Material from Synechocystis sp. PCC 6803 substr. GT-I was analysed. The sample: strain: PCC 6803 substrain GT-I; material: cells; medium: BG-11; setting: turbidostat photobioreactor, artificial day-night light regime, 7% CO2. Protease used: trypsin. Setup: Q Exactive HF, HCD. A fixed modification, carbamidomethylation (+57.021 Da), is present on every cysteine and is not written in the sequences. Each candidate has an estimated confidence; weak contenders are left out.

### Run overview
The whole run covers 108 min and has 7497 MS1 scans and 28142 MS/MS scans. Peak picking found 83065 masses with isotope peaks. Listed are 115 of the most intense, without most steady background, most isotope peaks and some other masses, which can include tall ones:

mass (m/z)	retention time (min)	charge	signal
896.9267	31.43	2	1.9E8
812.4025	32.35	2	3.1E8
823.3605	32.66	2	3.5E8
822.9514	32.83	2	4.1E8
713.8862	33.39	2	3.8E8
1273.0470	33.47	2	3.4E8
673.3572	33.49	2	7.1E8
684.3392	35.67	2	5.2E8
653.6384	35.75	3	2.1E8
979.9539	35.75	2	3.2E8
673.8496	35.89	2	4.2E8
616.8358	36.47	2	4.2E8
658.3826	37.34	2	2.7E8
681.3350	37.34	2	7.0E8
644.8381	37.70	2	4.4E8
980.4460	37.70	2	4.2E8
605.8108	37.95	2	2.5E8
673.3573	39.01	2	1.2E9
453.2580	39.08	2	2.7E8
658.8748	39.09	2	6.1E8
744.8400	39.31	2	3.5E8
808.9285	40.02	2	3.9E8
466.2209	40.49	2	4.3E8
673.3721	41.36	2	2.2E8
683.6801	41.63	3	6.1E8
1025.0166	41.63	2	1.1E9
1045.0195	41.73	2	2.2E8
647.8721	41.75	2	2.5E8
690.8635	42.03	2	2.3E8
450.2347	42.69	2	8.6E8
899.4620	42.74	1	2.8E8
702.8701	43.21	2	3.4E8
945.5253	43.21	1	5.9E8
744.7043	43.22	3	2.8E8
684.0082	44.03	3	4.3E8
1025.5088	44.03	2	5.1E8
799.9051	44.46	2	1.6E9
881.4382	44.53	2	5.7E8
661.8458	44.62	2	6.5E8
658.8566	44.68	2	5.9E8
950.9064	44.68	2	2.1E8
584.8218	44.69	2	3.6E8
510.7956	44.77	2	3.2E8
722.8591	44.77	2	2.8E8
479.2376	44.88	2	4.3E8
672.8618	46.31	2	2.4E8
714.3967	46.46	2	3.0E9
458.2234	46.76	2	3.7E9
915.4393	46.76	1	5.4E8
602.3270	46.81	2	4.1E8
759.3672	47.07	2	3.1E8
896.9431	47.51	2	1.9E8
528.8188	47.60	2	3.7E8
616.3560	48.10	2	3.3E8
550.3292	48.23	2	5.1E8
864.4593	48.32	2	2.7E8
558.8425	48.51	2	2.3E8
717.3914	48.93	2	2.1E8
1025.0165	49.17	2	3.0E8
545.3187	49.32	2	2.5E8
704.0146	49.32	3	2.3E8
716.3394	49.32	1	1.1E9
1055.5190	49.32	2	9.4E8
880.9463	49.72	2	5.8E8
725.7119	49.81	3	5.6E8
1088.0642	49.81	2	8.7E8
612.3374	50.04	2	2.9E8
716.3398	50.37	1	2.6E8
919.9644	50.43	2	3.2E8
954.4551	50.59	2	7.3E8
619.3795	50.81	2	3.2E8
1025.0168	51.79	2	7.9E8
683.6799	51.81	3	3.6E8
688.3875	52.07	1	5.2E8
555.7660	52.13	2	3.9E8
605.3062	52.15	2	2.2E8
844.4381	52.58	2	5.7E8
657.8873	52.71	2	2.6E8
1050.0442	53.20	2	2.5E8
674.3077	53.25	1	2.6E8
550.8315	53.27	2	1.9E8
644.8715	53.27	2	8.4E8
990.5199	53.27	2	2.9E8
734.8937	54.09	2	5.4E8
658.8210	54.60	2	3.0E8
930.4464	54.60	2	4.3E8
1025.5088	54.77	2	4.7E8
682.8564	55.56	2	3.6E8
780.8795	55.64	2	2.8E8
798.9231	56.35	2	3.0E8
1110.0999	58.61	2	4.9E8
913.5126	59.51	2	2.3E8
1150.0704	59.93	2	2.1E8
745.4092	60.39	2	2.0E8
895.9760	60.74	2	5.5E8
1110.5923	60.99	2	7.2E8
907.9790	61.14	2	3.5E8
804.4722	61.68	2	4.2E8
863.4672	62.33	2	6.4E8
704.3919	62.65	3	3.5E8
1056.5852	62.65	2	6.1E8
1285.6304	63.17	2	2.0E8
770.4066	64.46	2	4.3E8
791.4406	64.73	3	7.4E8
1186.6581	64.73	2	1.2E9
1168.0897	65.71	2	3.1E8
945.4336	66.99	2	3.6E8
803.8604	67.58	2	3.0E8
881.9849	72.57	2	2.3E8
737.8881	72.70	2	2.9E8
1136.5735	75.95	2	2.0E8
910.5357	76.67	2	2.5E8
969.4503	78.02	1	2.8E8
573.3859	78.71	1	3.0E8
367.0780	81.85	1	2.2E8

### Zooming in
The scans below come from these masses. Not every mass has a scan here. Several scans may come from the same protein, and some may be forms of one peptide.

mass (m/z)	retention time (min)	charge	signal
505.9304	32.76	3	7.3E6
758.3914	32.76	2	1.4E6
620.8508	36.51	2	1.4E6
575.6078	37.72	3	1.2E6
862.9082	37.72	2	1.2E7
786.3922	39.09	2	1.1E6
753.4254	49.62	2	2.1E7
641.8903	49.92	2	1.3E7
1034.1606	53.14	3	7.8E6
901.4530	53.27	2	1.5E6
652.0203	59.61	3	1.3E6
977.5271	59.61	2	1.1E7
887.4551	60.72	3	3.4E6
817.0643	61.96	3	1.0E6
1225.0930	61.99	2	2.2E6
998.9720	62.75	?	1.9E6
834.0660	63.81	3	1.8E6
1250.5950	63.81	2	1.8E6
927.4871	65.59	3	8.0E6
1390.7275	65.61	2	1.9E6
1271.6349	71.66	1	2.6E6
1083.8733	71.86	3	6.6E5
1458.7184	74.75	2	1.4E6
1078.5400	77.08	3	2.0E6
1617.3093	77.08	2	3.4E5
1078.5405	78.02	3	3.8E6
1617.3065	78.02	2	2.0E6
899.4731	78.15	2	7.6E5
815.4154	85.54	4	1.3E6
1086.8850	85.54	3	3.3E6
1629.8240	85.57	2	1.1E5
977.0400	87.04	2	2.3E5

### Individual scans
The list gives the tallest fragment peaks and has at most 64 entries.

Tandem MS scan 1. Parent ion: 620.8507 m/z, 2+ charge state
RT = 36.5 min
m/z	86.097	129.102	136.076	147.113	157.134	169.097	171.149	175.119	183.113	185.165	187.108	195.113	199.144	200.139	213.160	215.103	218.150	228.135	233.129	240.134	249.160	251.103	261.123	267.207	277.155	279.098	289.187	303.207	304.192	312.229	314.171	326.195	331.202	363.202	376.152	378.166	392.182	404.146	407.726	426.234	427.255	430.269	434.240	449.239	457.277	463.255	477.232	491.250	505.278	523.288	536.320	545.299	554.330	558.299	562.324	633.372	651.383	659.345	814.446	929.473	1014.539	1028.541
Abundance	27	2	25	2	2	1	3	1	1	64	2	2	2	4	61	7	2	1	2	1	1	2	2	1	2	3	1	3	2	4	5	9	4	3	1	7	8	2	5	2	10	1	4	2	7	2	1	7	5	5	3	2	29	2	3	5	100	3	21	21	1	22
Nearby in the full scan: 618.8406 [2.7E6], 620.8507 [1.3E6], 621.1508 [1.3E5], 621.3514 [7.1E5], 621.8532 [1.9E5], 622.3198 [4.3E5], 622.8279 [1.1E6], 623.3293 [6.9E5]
Matched peaks: y1 at 147.113, y2 at 218.150, y3 at 289.187, y5 at 457.277, y6 at 554.330, y7 at 651.383, y7 2+ at 326.195, y8 at 814.446, y8 2+ at 407.726, y9 at 929.473, y10 at 1028.541, b2 at 213.160, b3 at 312.229, b4 at 427.255, y1-H2O at 129.102, y2-H2O at 200.139, a2 at 185.165, internal PA at 169.097, internal VV-CO at 171.149, internal VD-CO at 187.108, internal PP at 195.113, internal VV at 199.144, internal VD at 215.103, internal YP-CO at 233.129, internal PAA at 240.134, internal DY-CO at 251.103, internal YP at 261.123, internal DY at 279.098, internal VVD at 314.171, internal PPPA at 363.202, internal DYP at 376.152, internal VDY at 378.166, internal PPPAA at 434.240, internal VVDY at 477.232, internal PPPAAA at 505.278, imm. L/I at 86.097, imm. Y at 136.076
Top candidate: LVVDYPPPAAAK
Posterior probability: 99%
Other contenders: none close

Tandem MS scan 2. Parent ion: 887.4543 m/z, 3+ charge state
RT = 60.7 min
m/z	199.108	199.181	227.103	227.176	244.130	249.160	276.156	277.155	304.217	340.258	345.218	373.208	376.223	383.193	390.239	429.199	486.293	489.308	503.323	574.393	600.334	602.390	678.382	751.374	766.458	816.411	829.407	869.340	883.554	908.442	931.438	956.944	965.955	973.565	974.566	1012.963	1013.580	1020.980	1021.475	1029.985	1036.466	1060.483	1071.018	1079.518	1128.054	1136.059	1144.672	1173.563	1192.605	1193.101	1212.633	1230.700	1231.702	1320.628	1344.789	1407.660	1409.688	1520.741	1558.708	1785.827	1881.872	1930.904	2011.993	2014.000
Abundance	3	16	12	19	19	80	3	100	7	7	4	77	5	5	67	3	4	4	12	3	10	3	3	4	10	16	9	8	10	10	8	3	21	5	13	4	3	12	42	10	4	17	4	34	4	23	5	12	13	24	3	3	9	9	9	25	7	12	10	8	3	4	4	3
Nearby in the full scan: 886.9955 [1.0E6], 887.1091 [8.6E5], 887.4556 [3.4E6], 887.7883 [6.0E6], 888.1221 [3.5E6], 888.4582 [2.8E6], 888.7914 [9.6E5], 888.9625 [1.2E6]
Matched peaks: y2 at 276.156, y3 at 373.208, y4 at 486.293, y5 at 600.334, y7 at 816.411, y8 at 931.438, y9 at 1060.483, y10 at 1173.563, y11 at 1320.628, y12 at 1407.660, y13 at 1520.741, y14 2+ at 829.407, y16 2+ at 908.442, y17 at 1930.904, y17 2+ at 965.955, y18 2+ at 1029.985, y19 2+ at 1079.518, y20 2+ at 1136.059, y21 2+ at 1192.605, b2 at 277.155, b3 at 390.239, b4 at 503.323, b5 at 602.390, b21 2+ at 1193.101, y17-H2O 2+ at 956.944, y18-H2O 2+ at 1020.980, y18-NH3 2+ at 1021.475, a2 at 249.160, a5 at 574.393, internal PE-CO at 199.108, internal LL-CO at 199.181, internal PE at 227.103, internal LL at 227.176, internal LLL at 340.258
Top candidate: YLLLVQN(+0.98)GTHLSFLEDTDNLPEK
Posterior probability: 99%
Other contenders: none close

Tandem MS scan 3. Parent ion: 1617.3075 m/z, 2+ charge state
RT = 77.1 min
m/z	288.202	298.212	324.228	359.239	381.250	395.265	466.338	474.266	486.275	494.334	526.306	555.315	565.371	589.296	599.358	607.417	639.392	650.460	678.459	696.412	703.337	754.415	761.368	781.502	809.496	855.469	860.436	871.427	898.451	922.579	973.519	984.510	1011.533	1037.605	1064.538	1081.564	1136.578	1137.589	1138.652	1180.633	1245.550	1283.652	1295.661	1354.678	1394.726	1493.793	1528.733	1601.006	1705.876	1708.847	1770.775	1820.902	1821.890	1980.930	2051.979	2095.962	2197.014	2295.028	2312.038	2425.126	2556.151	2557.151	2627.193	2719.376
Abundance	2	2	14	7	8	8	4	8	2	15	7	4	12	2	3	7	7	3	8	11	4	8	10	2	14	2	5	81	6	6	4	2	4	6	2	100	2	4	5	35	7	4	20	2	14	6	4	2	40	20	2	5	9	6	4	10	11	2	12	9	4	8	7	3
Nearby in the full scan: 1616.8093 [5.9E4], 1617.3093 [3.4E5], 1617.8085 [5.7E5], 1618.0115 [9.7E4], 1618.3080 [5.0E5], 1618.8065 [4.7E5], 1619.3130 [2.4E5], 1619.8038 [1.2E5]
Matched peaks: y2 at 288.202, y3 at 359.239, y4 at 474.266, y5 at 589.296, y6 at 703.337, y8 at 871.427, y9 at 984.510, y10 at 1081.564, y11 at 1180.633, y12 at 1295.661, y13 at 1394.726, y14 at 1493.793, y16 at 1705.876, y17 at 1820.902, y18 at 1980.930, y19 at 2095.962, y20 at 2197.014, y21 at 2312.038, y22 at 2425.126, y23 at 2556.151, y24 at 2627.193, b4 at 381.250, b5 at 494.334, b6 at 607.417, b7 at 678.459, b8 at 809.496, b9 at 922.579, b10 at 1037.605, b11 at 1138.652, b14 at 1528.733, y10-NH3 at 1064.538, y21-NH3 at 2295.028, b17-H2O at 1821.890, a5 at 466.338, a7 at 650.460, a8 at 781.502, internal IIA at 298.212, internal IPI at 324.228, internal PIIA at 395.265, internal PIIAM at 526.306, internal PIIAML at 639.392, y23 isotope at 2557.151
Top candidate: LGIPIIAMLDTN(+0.98)CDPDVVDVPIPANDDAIR
Posterior probability: 99%
Other contenders: none close

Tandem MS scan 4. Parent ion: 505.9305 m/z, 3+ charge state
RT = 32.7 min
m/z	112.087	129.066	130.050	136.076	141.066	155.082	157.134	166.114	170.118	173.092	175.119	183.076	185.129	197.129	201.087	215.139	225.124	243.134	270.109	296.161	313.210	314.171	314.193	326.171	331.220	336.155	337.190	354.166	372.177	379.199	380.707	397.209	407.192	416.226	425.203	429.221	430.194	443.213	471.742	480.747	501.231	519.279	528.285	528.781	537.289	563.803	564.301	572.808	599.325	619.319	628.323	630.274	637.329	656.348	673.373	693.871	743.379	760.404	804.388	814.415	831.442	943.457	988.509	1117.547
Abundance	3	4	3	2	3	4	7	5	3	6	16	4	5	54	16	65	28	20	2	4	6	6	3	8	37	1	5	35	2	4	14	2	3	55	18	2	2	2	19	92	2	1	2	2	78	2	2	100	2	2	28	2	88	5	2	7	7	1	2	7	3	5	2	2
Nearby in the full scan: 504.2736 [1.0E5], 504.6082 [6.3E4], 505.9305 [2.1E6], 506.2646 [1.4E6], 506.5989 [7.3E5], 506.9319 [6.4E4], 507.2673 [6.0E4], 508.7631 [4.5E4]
Matched peaks: y1 at 175.119, y2 at 331.220, y2 2+ at 166.114, y6 at 673.373, y6 2+ at 337.190, y7 at 760.404, y7 2+ at 380.707, y8 at 831.442, y8 2+ at 416.226, y9 2+ at 480.747, y10 2+ at 537.289, y11 2+ at 572.808, y12 2+ at 637.329, y13 2+ at 693.871, b2 at 243.134, b3 at 372.177, b4 at 443.213, y2-H2O at 313.210, y2-NH3 at 314.193, y3-NH3 at 429.221, y5-NH3 at 599.325, y6-NH3 at 656.348, y7-NH3 at 743.379, y8-NH3 at 814.415, y9-NH3 at 943.457, y9-H2O 2+ at 471.742, y10-H2O 2+ at 528.285, y10-NH3 2+ at 528.781, y11-H2O 2+ at 563.803, y12-H2O 2+ at 628.323, b2-H2O at 225.124, b3-H2O at 354.166, b4-H2O at 425.203, a2 at 215.139, internal AL-CO at 157.134, internal EA-CO at 173.092, internal EA-H2O at 183.076, internal AL at 185.129, internal EA at 201.087, internal LEA-H2O at 296.161, internal LEA at 314.171, imm. R-NH3 at 112.087, y11-H2O 2+ isotope at 564.301
Top candidate: ELEALEASGGIDRR
Posterior probability: 99%
Other contenders: none close

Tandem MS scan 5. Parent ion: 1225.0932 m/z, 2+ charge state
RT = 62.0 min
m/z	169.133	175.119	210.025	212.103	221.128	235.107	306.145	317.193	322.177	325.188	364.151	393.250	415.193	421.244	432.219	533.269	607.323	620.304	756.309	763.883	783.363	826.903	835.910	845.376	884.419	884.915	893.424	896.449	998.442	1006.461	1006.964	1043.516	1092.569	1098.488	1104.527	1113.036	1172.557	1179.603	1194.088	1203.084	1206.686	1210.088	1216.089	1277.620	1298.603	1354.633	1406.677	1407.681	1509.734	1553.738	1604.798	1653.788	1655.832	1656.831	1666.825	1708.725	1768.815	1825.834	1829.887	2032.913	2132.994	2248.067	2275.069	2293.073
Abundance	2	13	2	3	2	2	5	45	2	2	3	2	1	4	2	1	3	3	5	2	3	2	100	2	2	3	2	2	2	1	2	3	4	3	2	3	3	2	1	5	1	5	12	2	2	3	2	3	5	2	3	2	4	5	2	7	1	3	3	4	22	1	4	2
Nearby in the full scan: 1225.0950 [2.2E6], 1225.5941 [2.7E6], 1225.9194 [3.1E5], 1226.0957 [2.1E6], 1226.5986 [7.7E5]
Matched peaks: y1 at 175.119, y3 at 317.193, y4 at 432.219, y5 at 533.269, y6 at 620.304, y7 at 783.363, y8 at 896.449, y9 at 1043.516, y10 at 1172.557, y13 2+ at 763.883, y15 2+ at 835.910, y16 2+ at 893.424, y20 2+ at 1113.036, b3 at 322.177, b4 at 421.244, b5 at 607.323, b12 at 1277.620, b13 at 1406.677, b14 at 1553.738, b15 at 1666.825, b16 at 1829.887, b19 at 2132.994, b21 at 2275.069, y4-NH3 at 415.193, y13-NH3 at 1509.734, y15-NH3 at 1653.788, y15-H2O 2+ at 826.903, y16-NH3 at 1768.815, y16-H2O 2+ at 884.419, y16-NH3 2+ at 884.915, y17-NH3 at 1825.834, y18-NH3 2+ at 1006.461, y20-NH3 2+ at 1104.527, a4 at 393.250, p-H2O 2+ at 1216.089, y18-NH3 2+ isotope at 1006.964, b13 isotope at 1407.681
Top candidate: (-17.03)-QLPVWGDGSPTREFLYSTDAAR
Posterior probability: 99%
Other contenders: none close

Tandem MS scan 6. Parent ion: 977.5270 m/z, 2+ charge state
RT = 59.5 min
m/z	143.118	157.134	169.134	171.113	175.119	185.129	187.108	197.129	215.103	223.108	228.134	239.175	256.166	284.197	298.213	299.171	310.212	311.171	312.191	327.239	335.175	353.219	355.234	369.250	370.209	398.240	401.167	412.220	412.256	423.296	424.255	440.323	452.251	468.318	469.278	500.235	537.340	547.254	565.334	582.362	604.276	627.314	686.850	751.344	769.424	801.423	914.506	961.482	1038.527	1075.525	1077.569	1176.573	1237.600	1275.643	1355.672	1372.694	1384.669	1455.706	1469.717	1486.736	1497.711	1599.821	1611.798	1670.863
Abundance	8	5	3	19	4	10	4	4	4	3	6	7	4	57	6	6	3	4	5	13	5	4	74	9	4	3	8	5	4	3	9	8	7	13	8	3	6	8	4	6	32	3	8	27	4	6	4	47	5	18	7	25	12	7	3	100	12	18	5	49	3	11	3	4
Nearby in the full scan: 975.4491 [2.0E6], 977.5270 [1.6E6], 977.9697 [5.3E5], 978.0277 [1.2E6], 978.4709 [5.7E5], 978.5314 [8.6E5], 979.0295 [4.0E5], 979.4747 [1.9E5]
Matched peaks: y3 at 335.175, y5 at 547.254, y6 at 604.276, y7 at 751.344, y9 at 961.482, y10 at 1075.525, y11 at 1176.573, y12 at 1275.643, y13 at 1372.694, y13 2+ at 686.850, y14 at 1486.736, y15 at 1599.821, y16 at 1670.863, b2 at 171.113, b3 at 284.197, b4 at 355.234, b5 at 468.318, b6 at 582.362, y13-NH3 at 1355.672, y14-NH3 at 1469.717, b6-NH3 at 565.334, a2 at 143.118, a4 at 327.239, a5 at 440.323, internal LA-CO at 157.134, internal PV-CO at 169.134, internal LA at 185.129, internal PV at 197.129, internal IN at 228.134, internal LAI at 298.213, internal AIN at 299.171, internal NPV at 311.171, internal NPVT at 412.220, internal LAIN at 412.256, internal INPV at 424.255, internal PIFGPD at 627.314
Top candidate: AVLAINPVTNPIFGPDGMK
Posterior probability: 99%
Other contenders: none close

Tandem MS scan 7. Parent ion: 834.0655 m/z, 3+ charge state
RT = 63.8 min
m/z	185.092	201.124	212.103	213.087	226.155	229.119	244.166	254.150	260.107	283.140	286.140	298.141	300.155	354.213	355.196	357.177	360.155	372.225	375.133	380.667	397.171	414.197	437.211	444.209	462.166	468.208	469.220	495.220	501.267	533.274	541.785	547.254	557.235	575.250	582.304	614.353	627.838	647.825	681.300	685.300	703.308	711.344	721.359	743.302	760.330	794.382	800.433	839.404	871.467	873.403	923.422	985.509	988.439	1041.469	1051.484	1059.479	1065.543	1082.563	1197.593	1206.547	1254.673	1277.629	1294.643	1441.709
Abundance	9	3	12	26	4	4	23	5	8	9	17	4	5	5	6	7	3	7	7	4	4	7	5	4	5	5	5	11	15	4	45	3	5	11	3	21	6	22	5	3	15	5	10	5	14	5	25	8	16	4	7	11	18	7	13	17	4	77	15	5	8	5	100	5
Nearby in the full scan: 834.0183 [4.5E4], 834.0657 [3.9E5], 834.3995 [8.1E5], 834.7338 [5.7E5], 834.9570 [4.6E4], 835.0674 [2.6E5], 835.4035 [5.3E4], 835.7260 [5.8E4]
Matched peaks: y2 at 244.166, y3 at 372.225, y4 at 501.267, y5 at 614.353, y6 at 800.433, y7 at 871.467, y8 at 985.509, y9 at 1082.563, y9 2+ at 541.785, y10 at 1197.593, y11 at 1294.643, y11 2+ at 647.825, y12 at 1441.709, y12 2+ at 721.359, b2 at 260.107, b3 at 375.133, b4 at 462.166, b5 at 575.250, b6 at 703.308, b7 at 760.330, b9 at 988.439, b10 at 1059.479, b11 at 1206.547, y2-H2O at 226.155, y3-H2O at 354.213, y3-NH3 at 355.196, y9-NH3 at 1065.543, y9-NH3 2+ at 533.274, b5-H2O at 557.235, b6-H2O at 685.300, b7-NH3 at 743.302, b10-H2O at 1041.469, a5 at 547.254, internal PD-CO at 185.092, internal SL at 201.124, internal PN at 212.103, internal PD at 213.087, internal LD at 229.119, internal PNA at 283.140, internal GLD at 286.140, internal LDA at 300.155, internal GLDA at 357.177, internal FPD at 360.155, internal QGLD at 414.197, internal QDSL at 444.209, internal PNAW at 469.220, internal PDPNA at 495.220, internal PNAWL at 582.304, internal PDPNAW at 681.300, internal PNAWLE at 711.344
Top candidate: MQDSLQGLDAFPDPNAWLEQPK
Posterior probability: 99%
Other contenders: none close

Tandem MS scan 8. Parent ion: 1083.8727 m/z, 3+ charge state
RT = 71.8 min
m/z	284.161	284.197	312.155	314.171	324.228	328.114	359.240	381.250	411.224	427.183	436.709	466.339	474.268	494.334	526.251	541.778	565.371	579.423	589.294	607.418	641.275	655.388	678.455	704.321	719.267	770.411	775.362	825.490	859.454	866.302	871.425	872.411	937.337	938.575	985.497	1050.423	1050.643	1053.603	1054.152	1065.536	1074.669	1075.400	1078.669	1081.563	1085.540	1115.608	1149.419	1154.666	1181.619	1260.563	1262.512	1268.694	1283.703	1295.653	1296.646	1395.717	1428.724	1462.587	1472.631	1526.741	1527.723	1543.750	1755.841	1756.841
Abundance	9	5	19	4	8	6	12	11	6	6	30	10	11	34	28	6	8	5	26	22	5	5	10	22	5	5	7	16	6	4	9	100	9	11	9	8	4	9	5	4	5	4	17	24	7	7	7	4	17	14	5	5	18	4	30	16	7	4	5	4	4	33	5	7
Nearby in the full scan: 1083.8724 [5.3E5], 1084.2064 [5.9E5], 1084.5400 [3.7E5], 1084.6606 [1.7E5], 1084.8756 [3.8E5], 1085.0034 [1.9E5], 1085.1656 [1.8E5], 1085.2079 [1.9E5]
Relative to scan 3, this peptide measures about 16.00 Da heavier. Shared peaks include that scan's b4, b5, b6, b7, y3, y4 and y5. Shifted by that mass: scan 3's b8 to 825.490, b9 to 938.575, b10 to 1053.603.
Matched peaks: y3 at 359.240, y4 at 474.268, y5 at 589.294, y6 at 704.321, y7 at 775.362, y8 at 872.411, y8 2+ at 436.709, y9 at 985.497, y10 2+ at 541.778, y11 at 1181.619, y12 at 1296.646, y13 at 1395.717, b3 at 284.197, b4 at 381.250, b5 at 494.334, b6 at 607.418, b7 at 678.455, b8 at 825.490, b9 at 938.575, b10 at 1053.603, b12 at 1268.694, b13 at 1428.724, b14 at 1543.750, b16 at 1755.841, a5 at 466.339, a6 at 579.423, internal PDV at 312.155, internal DVV at 314.171, internal IPI at 324.228, internal DPD at 328.114, internal PDVV at 411.224, internal DPDV at 427.183, internal PDVVD at 526.251, internal PIIAM(+15.99)L at 655.388, b16 isotope at 1756.841
Top candidate: LGIPIIAM(+15.99)LDTNCDPDVVDVPIPAN(+0.98)DDAIR
Posterior probability: 99%
Other contenders: none close

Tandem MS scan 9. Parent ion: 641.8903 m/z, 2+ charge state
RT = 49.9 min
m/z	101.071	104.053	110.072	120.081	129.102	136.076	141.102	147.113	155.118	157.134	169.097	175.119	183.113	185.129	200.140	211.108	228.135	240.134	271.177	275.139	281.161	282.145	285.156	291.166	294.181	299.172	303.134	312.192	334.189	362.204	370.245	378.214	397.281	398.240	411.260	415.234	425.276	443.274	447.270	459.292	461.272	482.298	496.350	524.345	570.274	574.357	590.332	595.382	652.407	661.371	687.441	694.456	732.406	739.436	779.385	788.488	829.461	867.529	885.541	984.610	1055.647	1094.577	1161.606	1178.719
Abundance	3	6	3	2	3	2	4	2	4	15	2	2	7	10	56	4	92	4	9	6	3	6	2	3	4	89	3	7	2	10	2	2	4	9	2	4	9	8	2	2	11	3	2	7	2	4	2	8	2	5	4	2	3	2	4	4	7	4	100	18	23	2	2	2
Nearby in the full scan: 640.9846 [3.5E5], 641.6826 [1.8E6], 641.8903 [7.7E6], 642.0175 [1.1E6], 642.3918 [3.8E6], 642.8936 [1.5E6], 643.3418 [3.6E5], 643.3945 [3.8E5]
Matched peaks: y1 at 147.113, y3 at 291.166, y4 at 362.204, y5 at 461.272, y6 at 574.357, y7 at 687.441, y8 at 788.488, y9 at 885.541, y9 2+ at 443.274, y10 at 984.610, y11 at 1055.647, b2 at 228.135, b3 at 299.172, b4 at 398.240, y1-H2O at 129.102, y9-H2O at 867.529, b2-NH3 at 211.108, b3-H2O at 281.161, b3-NH3 at 282.145, a2 at 200.140, a3 at 271.177, a4 at 370.245, internal LA-CO at 157.134, internal LA at 185.129, internal PTL-H2O at 294.181, internal PTL at 312.192, internal LIVA at 397.281, internal VPTL at 411.260, internal PTLI at 425.276, internal PTLIV at 524.345, internal PTLIVA at 595.382
Top candidate: NLAVPTLIVAGSK
Posterior probability: 99%
Other contenders: none close

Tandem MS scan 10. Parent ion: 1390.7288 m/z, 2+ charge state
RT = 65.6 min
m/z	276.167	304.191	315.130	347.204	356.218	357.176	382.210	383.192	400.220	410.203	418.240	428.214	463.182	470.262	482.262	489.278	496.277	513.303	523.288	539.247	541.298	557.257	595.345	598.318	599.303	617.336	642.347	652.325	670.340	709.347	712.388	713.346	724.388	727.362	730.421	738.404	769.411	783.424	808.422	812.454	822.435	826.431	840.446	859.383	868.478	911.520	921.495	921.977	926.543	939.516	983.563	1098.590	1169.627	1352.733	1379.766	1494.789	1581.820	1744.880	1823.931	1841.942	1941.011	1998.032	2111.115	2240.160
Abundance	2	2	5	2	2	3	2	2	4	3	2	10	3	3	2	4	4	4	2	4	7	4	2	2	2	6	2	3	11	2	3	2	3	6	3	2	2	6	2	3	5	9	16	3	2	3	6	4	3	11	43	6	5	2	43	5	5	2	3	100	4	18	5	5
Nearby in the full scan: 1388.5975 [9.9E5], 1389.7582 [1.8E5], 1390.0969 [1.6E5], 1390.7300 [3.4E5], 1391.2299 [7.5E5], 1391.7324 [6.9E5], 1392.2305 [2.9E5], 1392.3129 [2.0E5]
Matched peaks: y2 at 276.167, y3 at 347.204, y4 at 418.240, y5 at 489.278, y6 at 617.336, y7 at 730.421, y9 at 926.543, y10 at 983.563, y11 at 1098.590, y12 at 1169.627, y14 at 1379.766, y15 at 1494.789, y16 at 1581.820, y17 at 1744.880, y18 at 1841.942, y19 at 1941.011, y20 at 1998.032, y21 at 2111.115, y22 at 2240.160, b4 at 315.130, b5 at 428.214, b6 at 541.298, b7 at 670.340, b8 at 783.424, b9 at 840.446, b10 at 939.516, y18-H2O at 1823.931, b5-H2O at 410.203, b6-H2O at 523.288, b7-H2O at 652.325, b9-H2O at 822.435, a5 at 400.220, a6 at 513.303, a7 at 642.347, a9 at 812.454, a10 at 911.520, internal LIE at 356.218, internal GADL at 357.176, internal PYSD at 463.182
Top candidate: AGADLIELGVPYSDPLADGPVIQAAATR
Posterior probability: 99%
Other contenders: none close

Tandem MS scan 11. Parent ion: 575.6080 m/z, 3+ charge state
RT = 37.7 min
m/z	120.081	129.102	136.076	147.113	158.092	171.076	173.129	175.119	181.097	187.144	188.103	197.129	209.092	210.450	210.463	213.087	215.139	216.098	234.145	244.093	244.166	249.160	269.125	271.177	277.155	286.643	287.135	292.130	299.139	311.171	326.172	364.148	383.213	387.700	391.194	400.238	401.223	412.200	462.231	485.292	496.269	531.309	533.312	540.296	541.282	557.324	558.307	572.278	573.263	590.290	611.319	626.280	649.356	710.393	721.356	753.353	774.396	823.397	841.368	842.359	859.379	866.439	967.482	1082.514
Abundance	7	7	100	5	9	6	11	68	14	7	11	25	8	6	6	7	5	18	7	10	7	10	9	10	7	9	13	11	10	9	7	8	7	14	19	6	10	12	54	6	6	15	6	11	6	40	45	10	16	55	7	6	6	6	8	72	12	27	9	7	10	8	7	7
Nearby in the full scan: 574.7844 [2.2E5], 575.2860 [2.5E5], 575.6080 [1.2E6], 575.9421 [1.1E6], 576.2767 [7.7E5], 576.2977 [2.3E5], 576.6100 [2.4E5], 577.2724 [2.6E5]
Matched peaks: y1 at 175.119, y3 at 391.194, y4 at 462.231, y5 at 590.290, y6 at 753.353, y7 at 866.439, y8 at 967.482, y9 at 1082.514, b2 at 216.098, b8 at 859.379, y1-NH3 at 158.092, y5-NH3 at 573.263, y5-H2O 2+ at 286.643, y5-NH3 2+ at 287.135, b3-H2O at 311.171, b6-NH3 at 626.280, b8-H2O at 841.368, b8-NH3 at 842.359, a2 at 188.103, internal TI-CO at 187.144, internal TI-H2O at 197.129, internal TI at 215.139, internal DQ at 244.093, internal LY-CO at 249.160, internal LY at 277.155, internal YQ at 292.130, imm. Y at 136.076
Top candidate: NTIDQADTLYQATDR
Posterior probability: 99%
Other contenders: none close

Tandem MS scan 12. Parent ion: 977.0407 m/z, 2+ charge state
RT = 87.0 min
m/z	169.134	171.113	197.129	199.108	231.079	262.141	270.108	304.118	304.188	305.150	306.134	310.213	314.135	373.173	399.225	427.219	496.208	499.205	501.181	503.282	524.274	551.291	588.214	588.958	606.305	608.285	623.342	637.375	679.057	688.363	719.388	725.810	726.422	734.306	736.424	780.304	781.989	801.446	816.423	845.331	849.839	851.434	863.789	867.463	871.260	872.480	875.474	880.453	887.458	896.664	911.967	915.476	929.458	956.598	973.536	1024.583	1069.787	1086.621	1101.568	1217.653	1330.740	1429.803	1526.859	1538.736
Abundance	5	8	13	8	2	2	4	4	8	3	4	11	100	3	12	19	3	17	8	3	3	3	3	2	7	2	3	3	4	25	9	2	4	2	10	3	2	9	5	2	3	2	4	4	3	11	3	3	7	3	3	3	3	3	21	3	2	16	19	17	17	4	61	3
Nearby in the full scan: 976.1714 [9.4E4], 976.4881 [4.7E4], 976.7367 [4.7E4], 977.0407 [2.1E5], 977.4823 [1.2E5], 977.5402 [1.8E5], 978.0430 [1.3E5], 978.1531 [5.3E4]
Matched peaks: no assignments
Top candidate: no reliable match

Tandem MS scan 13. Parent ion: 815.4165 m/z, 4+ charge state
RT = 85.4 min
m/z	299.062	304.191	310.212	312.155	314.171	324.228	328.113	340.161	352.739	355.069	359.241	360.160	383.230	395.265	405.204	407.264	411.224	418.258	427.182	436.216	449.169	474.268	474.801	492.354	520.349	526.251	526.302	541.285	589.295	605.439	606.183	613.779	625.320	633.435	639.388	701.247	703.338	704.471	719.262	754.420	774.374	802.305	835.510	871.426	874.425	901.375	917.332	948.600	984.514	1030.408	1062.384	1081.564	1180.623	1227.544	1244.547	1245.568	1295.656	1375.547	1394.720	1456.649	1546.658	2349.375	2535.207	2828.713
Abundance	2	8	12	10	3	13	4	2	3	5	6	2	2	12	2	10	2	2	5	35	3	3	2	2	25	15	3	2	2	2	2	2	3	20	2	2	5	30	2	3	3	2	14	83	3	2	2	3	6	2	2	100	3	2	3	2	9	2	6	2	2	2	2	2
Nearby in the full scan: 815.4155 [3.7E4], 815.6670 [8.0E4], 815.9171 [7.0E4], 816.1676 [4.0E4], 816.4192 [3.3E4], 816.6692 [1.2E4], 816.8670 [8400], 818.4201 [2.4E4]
Relative to scan 3, this peptide measures about 25.04 Da heavier. The peaks in common include scan 3's y5, y6, y8, y9, y10, y11, y12 and y13.
Matched peaks: y3 at 359.241, y4 at 474.268, y5 at 589.295, y6 at 703.338, y7 at 774.374, y8 at 871.426, y8 2+ at 436.216, y9 at 984.514, y10 at 1081.564, y10 2+ at 541.285, y11 at 1180.623, y12 at 1295.656, y13 at 1394.720, b3 at 310.212, b4 at 407.264, b5 at 520.349, b6 at 633.435, b7 at 704.471, b8 at 835.510, b9 at 948.600, a5 at 492.354, a6 at 605.439, internal PDV at 312.155, internal DVV at 314.171, internal IPI at 324.228, internal DPD at 328.113, internal MLD at 360.160, internal PIIA at 395.265, internal PDVV at 411.224, internal DPDV at 427.182, internal PDVVD at 526.251, internal PIIAM at 526.302, internal PDVVDV at 625.320, internal PIIAML at 639.388
Top candidate: (+26.02)-LGIPIIAMLDTNCDPDVVDVPIPANDDAIR
Posterior probability: 90%
Other contenders: none close

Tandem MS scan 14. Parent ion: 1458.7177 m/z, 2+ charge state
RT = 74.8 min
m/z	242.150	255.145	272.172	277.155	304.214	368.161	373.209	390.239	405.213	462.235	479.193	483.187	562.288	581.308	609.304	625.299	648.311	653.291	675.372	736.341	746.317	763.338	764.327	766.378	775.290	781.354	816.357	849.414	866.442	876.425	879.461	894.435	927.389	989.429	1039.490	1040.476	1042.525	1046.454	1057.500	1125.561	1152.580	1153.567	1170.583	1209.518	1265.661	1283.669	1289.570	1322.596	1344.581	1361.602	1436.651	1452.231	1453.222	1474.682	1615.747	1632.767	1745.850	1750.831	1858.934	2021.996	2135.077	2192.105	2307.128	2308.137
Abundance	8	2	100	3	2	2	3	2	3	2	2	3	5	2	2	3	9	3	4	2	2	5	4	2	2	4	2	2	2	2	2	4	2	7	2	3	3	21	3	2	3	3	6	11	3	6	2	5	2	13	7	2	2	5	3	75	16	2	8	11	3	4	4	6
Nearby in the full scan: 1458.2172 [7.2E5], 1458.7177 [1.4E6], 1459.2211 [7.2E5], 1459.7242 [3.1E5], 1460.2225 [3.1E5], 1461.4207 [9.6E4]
Matched peaks: y2 at 272.172, y5 at 648.311, y6 at 763.338, y8 at 989.429, y9 at 1046.454, y10 at 1209.518, y11 at 1322.596, y12 at 1436.651, y14 at 1632.767, y15 at 1745.850, y16 at 1858.934, y17 at 2021.996, y18 at 2135.077, y19 at 2192.105, y20 at 2307.128, b2 at 242.150, b3 at 405.213, b4 at 462.235, b5 at 609.304, b7 at 781.354, b8 at 894.435, b9 at 1057.500, b10 at 1170.583, b11 at 1283.669, y2-NH3 at 255.145, y6-NH3 at 746.317, y14-NH3 at 1615.747, b7-NH3 at 764.327, b8-H2O at 876.425, b9-H2O at 1039.490, b9-NH3 at 1040.476, b10-H2O at 1152.580, b10-NH3 at 1153.567, b11-H2O at 1265.661, a5 at 581.308, a8 at 866.442, internal IY at 277.155, internal YGF at 368.161, internal IYL at 390.239, internal YGFN(+0.98) at 483.187, y20 isotope at 2308.137
Top candidate: LQYGFN(+0.98)GIYLLPVNLYGPEDNFDPR with an M+1 precursor
Posterior probability: 90%
Other contenders: none close

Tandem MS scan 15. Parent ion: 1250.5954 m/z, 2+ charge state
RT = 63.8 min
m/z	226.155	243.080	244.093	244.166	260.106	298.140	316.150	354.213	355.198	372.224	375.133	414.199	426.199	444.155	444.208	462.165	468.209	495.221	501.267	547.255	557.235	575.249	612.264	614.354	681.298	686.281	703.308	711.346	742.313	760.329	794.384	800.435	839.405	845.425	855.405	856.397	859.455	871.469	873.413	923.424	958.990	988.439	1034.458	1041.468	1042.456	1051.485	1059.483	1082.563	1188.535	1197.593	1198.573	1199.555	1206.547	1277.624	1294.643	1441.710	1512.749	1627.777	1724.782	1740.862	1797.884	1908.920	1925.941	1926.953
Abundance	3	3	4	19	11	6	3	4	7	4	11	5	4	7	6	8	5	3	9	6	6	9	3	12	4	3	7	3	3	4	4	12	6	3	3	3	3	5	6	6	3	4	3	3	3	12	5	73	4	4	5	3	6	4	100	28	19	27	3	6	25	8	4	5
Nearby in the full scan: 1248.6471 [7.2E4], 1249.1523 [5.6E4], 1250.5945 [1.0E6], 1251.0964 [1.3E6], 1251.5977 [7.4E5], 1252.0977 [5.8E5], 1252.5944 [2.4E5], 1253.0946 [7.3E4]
The same neutral mass as scan 7, at another charge and at about the same time. Recurring here: that scan's y4, y5, y6, y7, y9, y10, y11 and y12.
Matched peaks: y2 at 244.166, y3 at 372.224, y4 at 501.267, y5 at 614.354, y6 at 800.435, y7 at 871.469, y9 at 1082.563, y10 at 1197.593, y11 at 1294.643, y12 at 1441.710, y13 at 1512.749, y14 at 1627.777, y15 at 1740.862, y16 at 1797.884, y17 at 1925.941, b2 at 260.106, b3 at 375.133, b4 at 462.165, b5 at 575.249, b6 at 703.308, b7 at 760.329, b8 at 873.413, b9 at 988.439, b10 at 1059.483, b11 at 1206.547, y2-H2O at 226.155, y3-H2O at 354.213, y3-NH3 at 355.198, y11-NH3 at 1277.624, y17-NH3 at 1908.920, b2-NH3 at 243.080, b4-H2O at 444.155, b5-H2O at 557.235, b6-NH3 at 686.281, b7-H2O at 742.313, b8-H2O at 855.405, b10-H2O at 1041.468, b10-NH3 at 1042.456, b11-H2O at 1188.535, a5 at 547.255, internal QD at 244.093, internal DSL-H2O at 298.140, internal DSL at 316.150, internal QGLD at 414.199, internal QDSL at 444.208, internal PDPNA at 495.221, internal PDPNAW at 681.298, internal PNAWLE at 711.346, y17 isotope at 1926.953
Top candidate: MQDSLQGLDAFPDPNAWLEQPK
Posterior probability: 99%
Other contenders: none close

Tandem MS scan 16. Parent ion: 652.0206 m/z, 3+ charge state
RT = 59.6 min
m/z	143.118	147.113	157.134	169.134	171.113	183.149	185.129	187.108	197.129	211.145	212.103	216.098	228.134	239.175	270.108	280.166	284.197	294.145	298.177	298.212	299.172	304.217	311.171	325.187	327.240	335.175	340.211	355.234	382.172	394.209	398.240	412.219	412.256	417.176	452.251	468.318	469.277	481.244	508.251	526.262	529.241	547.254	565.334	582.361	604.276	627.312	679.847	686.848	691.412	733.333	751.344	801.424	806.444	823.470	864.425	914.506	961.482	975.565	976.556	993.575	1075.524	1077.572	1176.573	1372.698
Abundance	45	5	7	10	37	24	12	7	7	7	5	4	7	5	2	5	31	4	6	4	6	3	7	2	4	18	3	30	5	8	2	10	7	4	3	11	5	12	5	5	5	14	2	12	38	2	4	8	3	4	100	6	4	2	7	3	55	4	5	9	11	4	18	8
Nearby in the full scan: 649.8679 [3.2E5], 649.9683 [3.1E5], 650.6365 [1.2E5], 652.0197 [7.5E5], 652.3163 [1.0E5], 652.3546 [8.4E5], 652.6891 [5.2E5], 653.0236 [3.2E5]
Same neutral mass as scan 6, at another charge and at about the same time. Recurring here: scan 6's y5, y6, y7, y9, y10, y11, y13 and y13 2+.
Matched peaks: y1 at 147.113, y3 at 335.175, y5 at 547.254, y6 at 604.276, y7 at 751.344, y8 at 864.425, y9 at 961.482, y9 2+ at 481.244, y10 at 1075.524, y11 at 1176.573, y13 at 1372.698, y13 2+ at 686.848, b2 at 171.113, b3 at 284.197, b4 at 355.234, b5 at 468.318, b6 at 582.361, b10 at 993.575, y5-H2O at 529.241, y7-H2O at 733.333, b6-NH3 at 565.334, b10-H2O at 975.565, b10-NH3 at 976.556, a2 at 143.118, a4 at 327.240, internal LA-CO at 157.134, internal PV-CO at 169.134, internal PI-CO at 183.149, internal LA at 185.129, internal PV at 197.129, internal PI at 211.145, internal NP at 212.103, internal TN at 216.098, internal IN at 228.134, internal GPD at 270.108, internal PVT-H2O at 280.166, internal PVT at 298.177, internal LAI at 298.212, internal AIN at 299.172, internal NPV at 311.171, internal INP at 325.187, internal NPVT at 412.219, internal LAIN at 412.256, internal FGPD at 417.176, internal PIFGPD at 627.312
Top candidate: AVLAINPVTNPIFGPDGMK
Posterior probability: 99%
Other contenders: none close

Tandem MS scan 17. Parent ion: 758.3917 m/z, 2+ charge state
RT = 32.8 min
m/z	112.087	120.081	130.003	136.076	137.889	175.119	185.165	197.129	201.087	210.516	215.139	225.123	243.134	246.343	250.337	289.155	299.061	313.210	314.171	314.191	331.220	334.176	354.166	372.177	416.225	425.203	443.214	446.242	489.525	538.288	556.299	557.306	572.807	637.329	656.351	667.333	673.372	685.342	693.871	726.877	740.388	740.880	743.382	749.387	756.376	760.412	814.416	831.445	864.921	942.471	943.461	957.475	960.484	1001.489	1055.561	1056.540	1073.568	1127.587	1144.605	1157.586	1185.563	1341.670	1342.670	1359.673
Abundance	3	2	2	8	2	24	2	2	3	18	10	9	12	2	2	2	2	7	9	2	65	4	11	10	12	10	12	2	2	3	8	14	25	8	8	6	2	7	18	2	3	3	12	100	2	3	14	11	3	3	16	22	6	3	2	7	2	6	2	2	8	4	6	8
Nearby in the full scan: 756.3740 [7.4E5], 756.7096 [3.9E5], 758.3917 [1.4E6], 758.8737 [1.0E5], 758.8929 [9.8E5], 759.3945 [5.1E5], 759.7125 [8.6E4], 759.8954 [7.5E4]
The same neutral mass as scan 4, at another charge and at about the same time. The peaks in common include scan 4's y2, y6, y7, y8, y8 2+, y11 2+, y12 2+ and y13 2+.
Matched peaks: y1 at 175.119, y2 at 331.220, y3 at 446.242, y6 at 673.372, y7 at 760.412, y8 at 831.445, y8 2+ at 416.225, y9 at 960.484, y10 at 1073.568, y11 at 1144.605, y11 2+ at 572.807, y12 2+ at 637.329, y13 2+ at 693.871, b2 at 243.134, b3 at 372.177, b4 at 443.214, b5 at 556.299, b6 at 685.342, b7 at 756.376, b12 at 1185.563, b13 at 1341.670, y2-H2O at 313.210, y2-NH3 at 314.191, y6-NH3 at 656.351, y7-NH3 at 743.382, y8-NH3 at 814.416, y9-H2O at 942.471, y9-NH3 at 943.461, y10-H2O at 1055.561, y10-NH3 at 1056.540, y11-NH3 at 1127.587, b2-H2O at 225.123, b3-H2O at 354.166, b4-H2O at 425.203, b5-H2O at 538.288, b6-H2O at 667.333, a2 at 215.139, p-H2O 2+ at 749.387, internal EA at 201.087, internal LEA at 314.171, imm. R-NH3 at 112.087, b13 isotope at 1342.670
Top candidate: ELEALEASGGIDRR
Posterior probability: 99%
Other contenders: none close

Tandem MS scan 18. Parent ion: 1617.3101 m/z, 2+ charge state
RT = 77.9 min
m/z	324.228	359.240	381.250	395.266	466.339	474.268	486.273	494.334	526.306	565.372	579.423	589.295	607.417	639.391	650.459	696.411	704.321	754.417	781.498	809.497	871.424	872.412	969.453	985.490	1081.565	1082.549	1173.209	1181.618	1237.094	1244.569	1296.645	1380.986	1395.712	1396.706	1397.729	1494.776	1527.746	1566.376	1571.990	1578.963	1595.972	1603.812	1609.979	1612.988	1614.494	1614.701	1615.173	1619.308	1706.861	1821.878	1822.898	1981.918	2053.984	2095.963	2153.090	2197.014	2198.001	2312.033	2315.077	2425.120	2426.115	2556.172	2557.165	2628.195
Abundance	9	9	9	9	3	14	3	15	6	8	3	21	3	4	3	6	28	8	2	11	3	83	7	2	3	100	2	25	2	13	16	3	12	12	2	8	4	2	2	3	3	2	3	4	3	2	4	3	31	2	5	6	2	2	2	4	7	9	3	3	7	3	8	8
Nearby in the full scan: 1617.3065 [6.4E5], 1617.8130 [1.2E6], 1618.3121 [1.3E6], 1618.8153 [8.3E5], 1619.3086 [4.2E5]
Same precursor as scan 3. A modification may sit on another residue here, which would move the fragments between the two sites. Recurring here: scan 3's y3, y4, y5, y19, y20, y21, y22 and y23.
Matched peaks: y3 at 359.240, y4 at 474.268, y5 at 589.295, y6 at 704.321, y8 at 872.412, y9 at 985.490, y10 at 1082.549, y11 at 1181.618, y12 at 1296.645, y13 at 1395.712, y14 at 1494.776, y16 at 1706.861, y17 at 1821.878, y18 at 1981.918, y19 at 2095.963, y20 at 2197.014, y21 at 2312.033, y22 at 2425.120, y23 at 2556.172, b4 at 381.250, b5 at 494.334, b6 at 607.417, b8 at 809.497, b14 at 1527.746, a5 at 466.339, a6 at 579.423, a8 at 781.498, internal IPI at 324.228, internal PIIA at 395.266, internal PIIAM at 526.306, internal PIIAML at 639.391, y13 isotope at 1396.706, y20 isotope at 2198.001, y22 isotope at 2426.115, y23 isotope at 2557.165
Top candidate: LGIPIIAMLDTNCDPDVVDVPIPAN(+0.98)DDAIR
Posterior probability: 99%
Other contenders: none close

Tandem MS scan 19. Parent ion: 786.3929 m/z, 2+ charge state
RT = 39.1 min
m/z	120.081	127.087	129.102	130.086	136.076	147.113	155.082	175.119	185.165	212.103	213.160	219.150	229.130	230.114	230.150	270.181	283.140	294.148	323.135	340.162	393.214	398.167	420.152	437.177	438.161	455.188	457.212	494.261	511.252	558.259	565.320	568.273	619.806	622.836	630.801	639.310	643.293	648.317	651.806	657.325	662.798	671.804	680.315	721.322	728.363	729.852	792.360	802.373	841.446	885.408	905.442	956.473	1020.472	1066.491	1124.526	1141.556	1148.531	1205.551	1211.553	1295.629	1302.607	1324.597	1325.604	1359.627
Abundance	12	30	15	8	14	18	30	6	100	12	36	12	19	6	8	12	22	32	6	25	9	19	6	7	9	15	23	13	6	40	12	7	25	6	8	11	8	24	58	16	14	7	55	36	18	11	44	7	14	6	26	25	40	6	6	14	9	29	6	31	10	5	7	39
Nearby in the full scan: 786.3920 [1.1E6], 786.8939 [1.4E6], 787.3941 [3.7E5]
Matched peaks: y1 at 147.113, y2 at 294.148, y3 at 457.212, y4 at 558.259, y5 at 721.322, y6 at 792.360, y7 at 905.442, y8 at 1020.472, y9 at 1148.531, y10 at 1205.551, y11 at 1302.607, y11 2+ at 651.806, y12 at 1359.627, y12 2+ at 680.315, y13 2+ at 729.852, b2 at 213.160, b3 at 270.181, y1-H2O at 129.102, y1-NH3 at 130.086, y2-CH4SO at 230.150, y3-CH4SO at 393.214, y4-CH4SO at 494.261, y5-CH4SO at 657.325, y6-CH4SO at 728.363, y7-CH4SO at 841.446, y8-CH4SO at 956.473, y10-CH4SO at 1141.556, y11-CH4SO 2+ at 619.806, y11-NH3 2+ at 643.293, y12-CH4SO at 1295.629, y12-CH4SO 2+ at 648.317, y12-NH3 2+ at 671.804, a2 at 185.165, internal GP-CO at 127.087, internal GP at 155.082, internal GPG at 212.103, internal PGQ at 283.140, internal GPGQ at 340.162, internal PGQD at 398.167, internal PGQDL at 511.252, imm. Y at 136.076
Top candidate: IVGPGQDLAYTYM(+15.99)K
Posterior probability: 99%
Other contenders: none close

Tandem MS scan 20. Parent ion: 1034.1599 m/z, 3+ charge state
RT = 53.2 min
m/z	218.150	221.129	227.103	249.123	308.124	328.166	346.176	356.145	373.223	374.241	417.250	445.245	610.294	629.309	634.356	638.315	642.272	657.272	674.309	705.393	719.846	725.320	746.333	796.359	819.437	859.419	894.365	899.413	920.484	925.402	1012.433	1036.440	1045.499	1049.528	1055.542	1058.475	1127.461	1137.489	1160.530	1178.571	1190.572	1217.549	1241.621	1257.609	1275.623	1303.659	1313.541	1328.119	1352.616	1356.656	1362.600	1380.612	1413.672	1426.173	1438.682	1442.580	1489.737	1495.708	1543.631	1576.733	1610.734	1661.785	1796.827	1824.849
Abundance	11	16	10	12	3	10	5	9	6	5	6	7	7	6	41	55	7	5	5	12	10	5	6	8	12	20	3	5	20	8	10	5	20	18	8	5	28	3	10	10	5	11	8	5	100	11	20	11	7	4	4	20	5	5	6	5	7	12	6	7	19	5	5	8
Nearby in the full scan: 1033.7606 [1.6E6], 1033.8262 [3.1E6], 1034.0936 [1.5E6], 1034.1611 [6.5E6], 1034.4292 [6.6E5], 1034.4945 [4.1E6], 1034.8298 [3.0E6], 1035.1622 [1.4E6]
Matched peaks: y2 at 218.150, y4 at 374.241, y6 at 634.356, y7 at 705.393, y8 at 819.437, y9 at 920.484, y10 at 1049.528, y11 at 1178.571, y12 at 1275.623, y12 2+ at 638.315, y13 at 1438.682, y13 2+ at 719.846, y14 at 1495.708, y15 at 1610.734, y16 at 1796.827, y23 2+ at 1328.119, y25 2+ at 1426.173, b2 at 249.123, b3 at 346.176, b4 at 445.245, b10 at 1190.572, b11 at 1303.659, b12 at 1489.737, b14 at 1661.785, b15 at 1824.849, y12-H2O at 1257.609, y12-H2O 2+ at 629.309, b3-H2O at 328.166, a2 at 221.129, a4 at 417.250, internal PE at 227.103, internal PEE at 356.145, internal PFK at 373.223, internal PEETNA at 642.272, internal PFKEED at 746.333
Top candidate: FTPVPFKEEDLWN(+0.98)GYPEETNAPYGVAK with an M+1 precursor
Posterior probability: 90%
Other contenders: none close

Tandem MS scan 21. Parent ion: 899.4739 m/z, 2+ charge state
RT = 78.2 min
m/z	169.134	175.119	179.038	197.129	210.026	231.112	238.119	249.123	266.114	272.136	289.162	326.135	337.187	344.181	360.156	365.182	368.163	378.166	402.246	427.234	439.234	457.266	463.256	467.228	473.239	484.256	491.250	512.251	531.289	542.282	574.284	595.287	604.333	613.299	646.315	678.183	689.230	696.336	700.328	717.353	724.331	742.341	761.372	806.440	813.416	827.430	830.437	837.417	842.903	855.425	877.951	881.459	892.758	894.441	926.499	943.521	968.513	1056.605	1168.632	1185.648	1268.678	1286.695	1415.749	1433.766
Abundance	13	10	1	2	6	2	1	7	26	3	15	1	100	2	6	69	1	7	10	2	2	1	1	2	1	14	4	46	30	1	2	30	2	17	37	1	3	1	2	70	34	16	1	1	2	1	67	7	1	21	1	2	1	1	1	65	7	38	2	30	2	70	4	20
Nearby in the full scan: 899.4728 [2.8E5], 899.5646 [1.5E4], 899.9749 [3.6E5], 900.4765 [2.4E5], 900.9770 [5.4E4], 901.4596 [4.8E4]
Matched peaks: y1 at 175.119, y2 at 289.162, y3 at 402.246, y4 at 531.289, y5 at 646.315, y6 at 717.353, y7 at 830.437, y8 at 943.521, y9 at 1056.605, y10 at 1185.648, y11 at 1286.695, y12 at 1433.766, b3 at 266.114, b4 at 365.182, b5 at 512.251, b6 at 613.299, b7 at 742.341, b8 at 855.425, b9 at 968.513, y2-NH3 at 272.136, y6-NH3 at 700.328, y7-NH3 at 813.416, y8-NH3 at 926.499, y8-H2O 2+ at 463.256, y10-NH3 at 1168.632, y11-H2O at 1268.678, y12-H2O at 1415.749, y14-H2O 2+ at 806.440, b6-H2O at 595.287, b7-H2O at 724.331, b8-H2O at 837.417, a3 at 238.119, a4 at 337.187, a5 at 484.256, a8 at 827.430, internal PV-CO at 169.134, internal PV at 197.129, internal FT-H2O at 231.112, internal FT at 249.123, internal TEI at 344.181, internal FTE-H2O at 360.156, internal FTE at 378.166, internal TEIL at 457.266, internal FTEI at 491.250, internal PVFTE at 574.284
Top candidate: (-17.03)-QGPVFTEILLADEINR
Posterior probability: 99%
Other contenders: none close

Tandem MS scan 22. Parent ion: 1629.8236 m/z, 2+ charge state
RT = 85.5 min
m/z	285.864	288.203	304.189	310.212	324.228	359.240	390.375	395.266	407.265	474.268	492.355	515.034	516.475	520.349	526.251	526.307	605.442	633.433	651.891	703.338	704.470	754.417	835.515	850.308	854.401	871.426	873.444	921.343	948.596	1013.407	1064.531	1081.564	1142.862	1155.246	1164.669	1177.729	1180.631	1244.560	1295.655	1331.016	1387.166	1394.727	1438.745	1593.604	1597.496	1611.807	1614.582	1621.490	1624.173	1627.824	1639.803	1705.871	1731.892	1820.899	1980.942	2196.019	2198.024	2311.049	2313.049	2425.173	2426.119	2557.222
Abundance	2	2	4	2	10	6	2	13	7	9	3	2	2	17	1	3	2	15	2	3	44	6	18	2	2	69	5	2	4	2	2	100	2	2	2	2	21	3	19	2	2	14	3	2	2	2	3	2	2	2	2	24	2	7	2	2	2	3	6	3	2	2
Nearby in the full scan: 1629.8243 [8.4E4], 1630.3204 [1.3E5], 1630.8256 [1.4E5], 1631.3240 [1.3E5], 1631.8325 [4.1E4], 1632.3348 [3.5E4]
The same neutral mass as scan 13, at another charge and at about the same time. Shared peaks include scan 13's y3, y4, y6, y8, y10, y11, y12 and y13.
Matched peaks: y2 at 288.203, y3 at 359.240, y4 at 474.268, y6 at 703.338, y8 at 871.426, y10 at 1081.564, y11 at 1180.631, y12 at 1295.655, y13 at 1394.727, y16 at 1705.871, y17 at 1820.899, y18 at 1980.942, y20 at 2196.019, y21 at 2311.049, b3 at 310.212, b4 at 407.265, b5 at 520.349, b6 at 633.433, b7 at 704.470, b8 at 835.515, b9 at 948.596, b11 at 1164.669, b13 at 1438.745, y8-NH3 at 854.401, y10-NH3 at 1064.531, a5 at 492.355, a6 at 605.442, internal IPI at 324.228, internal PIIA at 395.266, internal PDVVD at 526.251, internal PIIAM at 526.307
Top candidate: (+26.02)-LGIPIIAMLDTNCDPDVVDVPIPANDDAIR
Posterior probability: 90%
Other contenders: none close

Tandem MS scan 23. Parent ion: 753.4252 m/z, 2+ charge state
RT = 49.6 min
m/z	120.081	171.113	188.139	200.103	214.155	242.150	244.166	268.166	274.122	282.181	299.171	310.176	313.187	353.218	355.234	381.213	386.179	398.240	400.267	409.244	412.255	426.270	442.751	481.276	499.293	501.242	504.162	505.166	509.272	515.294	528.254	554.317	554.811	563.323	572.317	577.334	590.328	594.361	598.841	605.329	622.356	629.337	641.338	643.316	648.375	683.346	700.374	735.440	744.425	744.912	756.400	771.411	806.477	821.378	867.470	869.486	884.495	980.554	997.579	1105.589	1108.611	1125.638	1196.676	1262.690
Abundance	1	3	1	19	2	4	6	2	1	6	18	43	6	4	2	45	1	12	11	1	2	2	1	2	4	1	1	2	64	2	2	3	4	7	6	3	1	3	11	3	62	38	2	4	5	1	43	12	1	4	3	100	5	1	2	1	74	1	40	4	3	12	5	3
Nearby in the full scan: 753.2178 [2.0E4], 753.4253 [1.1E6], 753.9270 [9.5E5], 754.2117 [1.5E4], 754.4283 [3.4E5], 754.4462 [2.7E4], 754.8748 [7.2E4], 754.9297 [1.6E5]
Matched peaks: y2 at 244.166, y3 at 400.267, y4 at 515.294, y5 at 572.317, y6 at 629.337, y7 at 700.374, y8 at 771.411, y9 at 884.495, y9 2+ at 442.751, y10 at 997.579, y10 2+ at 499.293, y11 at 1125.638, y11 2+ at 563.323, y12 at 1196.676, y12 2+ at 598.841, y13 2+ at 648.375, b3 at 310.176, b4 at 381.213, b5 at 509.272, b6 at 622.356, b7 at 735.440, b8 at 806.477, b13 at 1262.690, y7-NH3 at 683.346, y9-NH3 at 867.470, y10-NH3 at 980.554, y11-NH3 at 1108.611, y11-H2O 2+ at 554.317, y11-NH3 2+ at 554.811, y12-NH3 2+ at 590.328, b6-NH3 at 605.329, a3 at 282.181, a4 at 353.218, a5 at 481.276, a6 at 594.361, p-H2O 2+ at 744.425, p-NH3 2+ at 744.912, internal VA at 171.113, internal AQ at 200.103, internal QL-CO at 214.155, internal QL at 242.150, internal VAQ at 299.171, internal AQL at 313.187, internal QLI at 355.234, internal GGDR at 386.179, internal VVAQ at 398.240, internal VAQL at 412.255, internal AQLI at 426.270
Top candidate: (-17.03)-QVVAQLIAAGGDRPK
Posterior probability: 99%
Other contenders: none close

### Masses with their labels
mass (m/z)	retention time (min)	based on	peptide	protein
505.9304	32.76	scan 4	ELEALEASGGIDRR	rpsB
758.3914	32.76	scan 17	ELEALEASGGIDRR	rpsB
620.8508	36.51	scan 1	LVVDYPPPAAAK	morR
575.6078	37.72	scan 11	NTIDQADTLYQATDR	Slr1944 protein (P74506)
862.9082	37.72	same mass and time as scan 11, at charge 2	NTIDQADTLYQATDR	Slr1944 protein (P74506)
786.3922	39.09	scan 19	IVGPGQDLAYTYM(+15.99)K	Slr1944 protein (P74506)
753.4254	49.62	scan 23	(-17.03)-QVVAQLIAAGGDRPK	fcl
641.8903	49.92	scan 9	NLAVPTLIVAGSK	Slr1944 protein (P74506)
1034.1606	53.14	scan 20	FTPVPFKEEDLWN(+0.98)GYPEETNAPYGVAK with an M+1 precursor	fcl
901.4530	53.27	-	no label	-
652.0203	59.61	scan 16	AVLAINPVTNPIFGPDGMK	Slr1944 protein (P74506)
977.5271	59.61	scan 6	AVLAINPVTNPIFGPDGMK	Slr1944 protein (P74506)
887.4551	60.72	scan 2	YLLLVQN(+0.98)GTHLSFLEDTDNLPEK	Slr1944 protein (P74506)
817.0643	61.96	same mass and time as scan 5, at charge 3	(-17.03)-QLPVWGDGSPTREFLYSTDAAR	fcl
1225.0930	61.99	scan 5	(-17.03)-QLPVWGDGSPTREFLYSTDAAR	fcl
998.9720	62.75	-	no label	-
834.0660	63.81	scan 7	MQDSLQGLDAFPDPNAWLEQPK	Slr1944 protein (P74506)
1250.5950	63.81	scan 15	MQDSLQGLDAFPDPNAWLEQPK	Slr1944 protein (P74506)
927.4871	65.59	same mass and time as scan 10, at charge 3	AGADLIELGVPYSDPLADGPVIQAAATR	trpA
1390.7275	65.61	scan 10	AGADLIELGVPYSDPLADGPVIQAAATR	trpA
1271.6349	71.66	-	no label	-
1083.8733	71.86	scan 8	LGIPIIAM(+15.99)LDTNCDPDVVDVPIPAN(+0.98)DDAIR	rpsB
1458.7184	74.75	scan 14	LQYGFN(+0.98)GIYLLPVNLYGPEDNFDPR with an M+1 precursor	fcl
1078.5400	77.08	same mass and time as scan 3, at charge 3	LGIPIIAMLDTN(+0.98)CDPDVVDVPIPANDDAIR	rpsB
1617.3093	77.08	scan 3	LGIPIIAMLDTN(+0.98)CDPDVVDVPIPANDDAIR	rpsB
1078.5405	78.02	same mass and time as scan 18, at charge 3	LGIPIIAMLDTNCDPDVVDVPIPAN(+0.98)DDAIR	rpsB
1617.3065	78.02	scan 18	LGIPIIAMLDTNCDPDVVDVPIPAN(+0.98)DDAIR	rpsB
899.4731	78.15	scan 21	(-17.03)-QGPVFTEILLADEINR	morR
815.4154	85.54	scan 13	(+26.02)-LGIPIIAMLDTNCDPDVVDVPIPANDDAIR	rpsB
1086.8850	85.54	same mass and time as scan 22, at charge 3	(+26.02)-LGIPIIAMLDTNCDPDVVDVPIPANDDAIR	rpsB
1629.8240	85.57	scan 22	(+26.02)-LGIPIIAMLDTNCDPDVVDVPIPANDDAIR	rpsB
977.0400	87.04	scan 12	no label	-

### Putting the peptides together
- Scans 1 and 21: 2 peptides of MorR protein (morR, P72730). These scans cover residues 93-108 and 168-179 of its 314 residues.
- Scans 2, 6, 7, 9, 11, 15, 16 and 19: 6 peptides of Slr1944 protein (slr1944, P74506). These scans cover residues 159-173, 277-298, 393-424 and 447-483 of its 538 residues.
- Scans 3, 4, 8, 13, 17, 18 and 22: 2 peptides of Small ribosomal subunit protein uS2 (rpsB, P74071). These scans cover residues 116-129 and 179-208 of its 269 residues.
- Scans 5, 14, 20 and 23: 4 peptides of GDP-L-fucose synthase (fcl, P72585). These scans cover residues 21-35, 117-143, 155-179 and 201-222 of its 312 residues.